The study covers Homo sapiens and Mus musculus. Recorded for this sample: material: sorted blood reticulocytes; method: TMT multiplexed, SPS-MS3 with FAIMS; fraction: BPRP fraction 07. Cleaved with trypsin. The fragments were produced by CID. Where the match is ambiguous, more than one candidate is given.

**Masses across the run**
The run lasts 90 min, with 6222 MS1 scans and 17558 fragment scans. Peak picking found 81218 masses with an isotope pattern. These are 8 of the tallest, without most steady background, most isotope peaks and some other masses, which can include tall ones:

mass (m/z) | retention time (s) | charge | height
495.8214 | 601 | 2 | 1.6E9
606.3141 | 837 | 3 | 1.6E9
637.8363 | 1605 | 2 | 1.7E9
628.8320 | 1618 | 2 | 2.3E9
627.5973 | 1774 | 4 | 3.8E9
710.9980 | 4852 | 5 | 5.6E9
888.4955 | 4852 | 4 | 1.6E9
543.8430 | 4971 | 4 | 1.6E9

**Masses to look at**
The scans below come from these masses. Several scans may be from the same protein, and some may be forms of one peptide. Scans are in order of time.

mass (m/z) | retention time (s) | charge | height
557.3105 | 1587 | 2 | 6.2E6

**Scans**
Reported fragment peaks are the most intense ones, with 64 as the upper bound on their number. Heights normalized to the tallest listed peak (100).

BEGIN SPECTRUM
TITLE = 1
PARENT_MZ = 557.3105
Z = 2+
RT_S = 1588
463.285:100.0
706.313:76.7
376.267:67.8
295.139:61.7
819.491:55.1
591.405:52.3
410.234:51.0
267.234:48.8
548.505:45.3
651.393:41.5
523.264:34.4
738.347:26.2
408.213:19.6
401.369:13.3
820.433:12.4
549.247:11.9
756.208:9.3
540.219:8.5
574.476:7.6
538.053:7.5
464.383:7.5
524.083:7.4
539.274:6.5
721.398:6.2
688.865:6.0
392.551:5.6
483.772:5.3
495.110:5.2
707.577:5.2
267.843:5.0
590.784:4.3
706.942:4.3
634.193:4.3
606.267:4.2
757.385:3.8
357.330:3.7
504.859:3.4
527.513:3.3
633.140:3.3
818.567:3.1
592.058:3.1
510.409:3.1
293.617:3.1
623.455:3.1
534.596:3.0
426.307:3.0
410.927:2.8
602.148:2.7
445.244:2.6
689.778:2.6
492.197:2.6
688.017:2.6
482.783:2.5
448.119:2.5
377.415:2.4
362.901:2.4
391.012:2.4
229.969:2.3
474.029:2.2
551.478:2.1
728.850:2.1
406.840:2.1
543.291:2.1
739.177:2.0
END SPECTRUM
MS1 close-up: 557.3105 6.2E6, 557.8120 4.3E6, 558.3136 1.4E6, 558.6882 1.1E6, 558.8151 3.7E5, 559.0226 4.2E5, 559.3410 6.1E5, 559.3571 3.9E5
Interpretation: FFIDQSK[TMT6plex]
Confidence in the match: 0.98
Fragment annotation: 295.139 -> b2; 376.267 -> y1; 408.213 -> b3; 410.234 -> y5^2; 463.285 -> y2; 483.772 -> y6^2; 523.264 -> b4; 738.347 -> b6; 819.491 -> y5

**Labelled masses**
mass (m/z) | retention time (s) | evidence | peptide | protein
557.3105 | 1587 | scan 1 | FFIDQSK[TMT6plex] | Trap1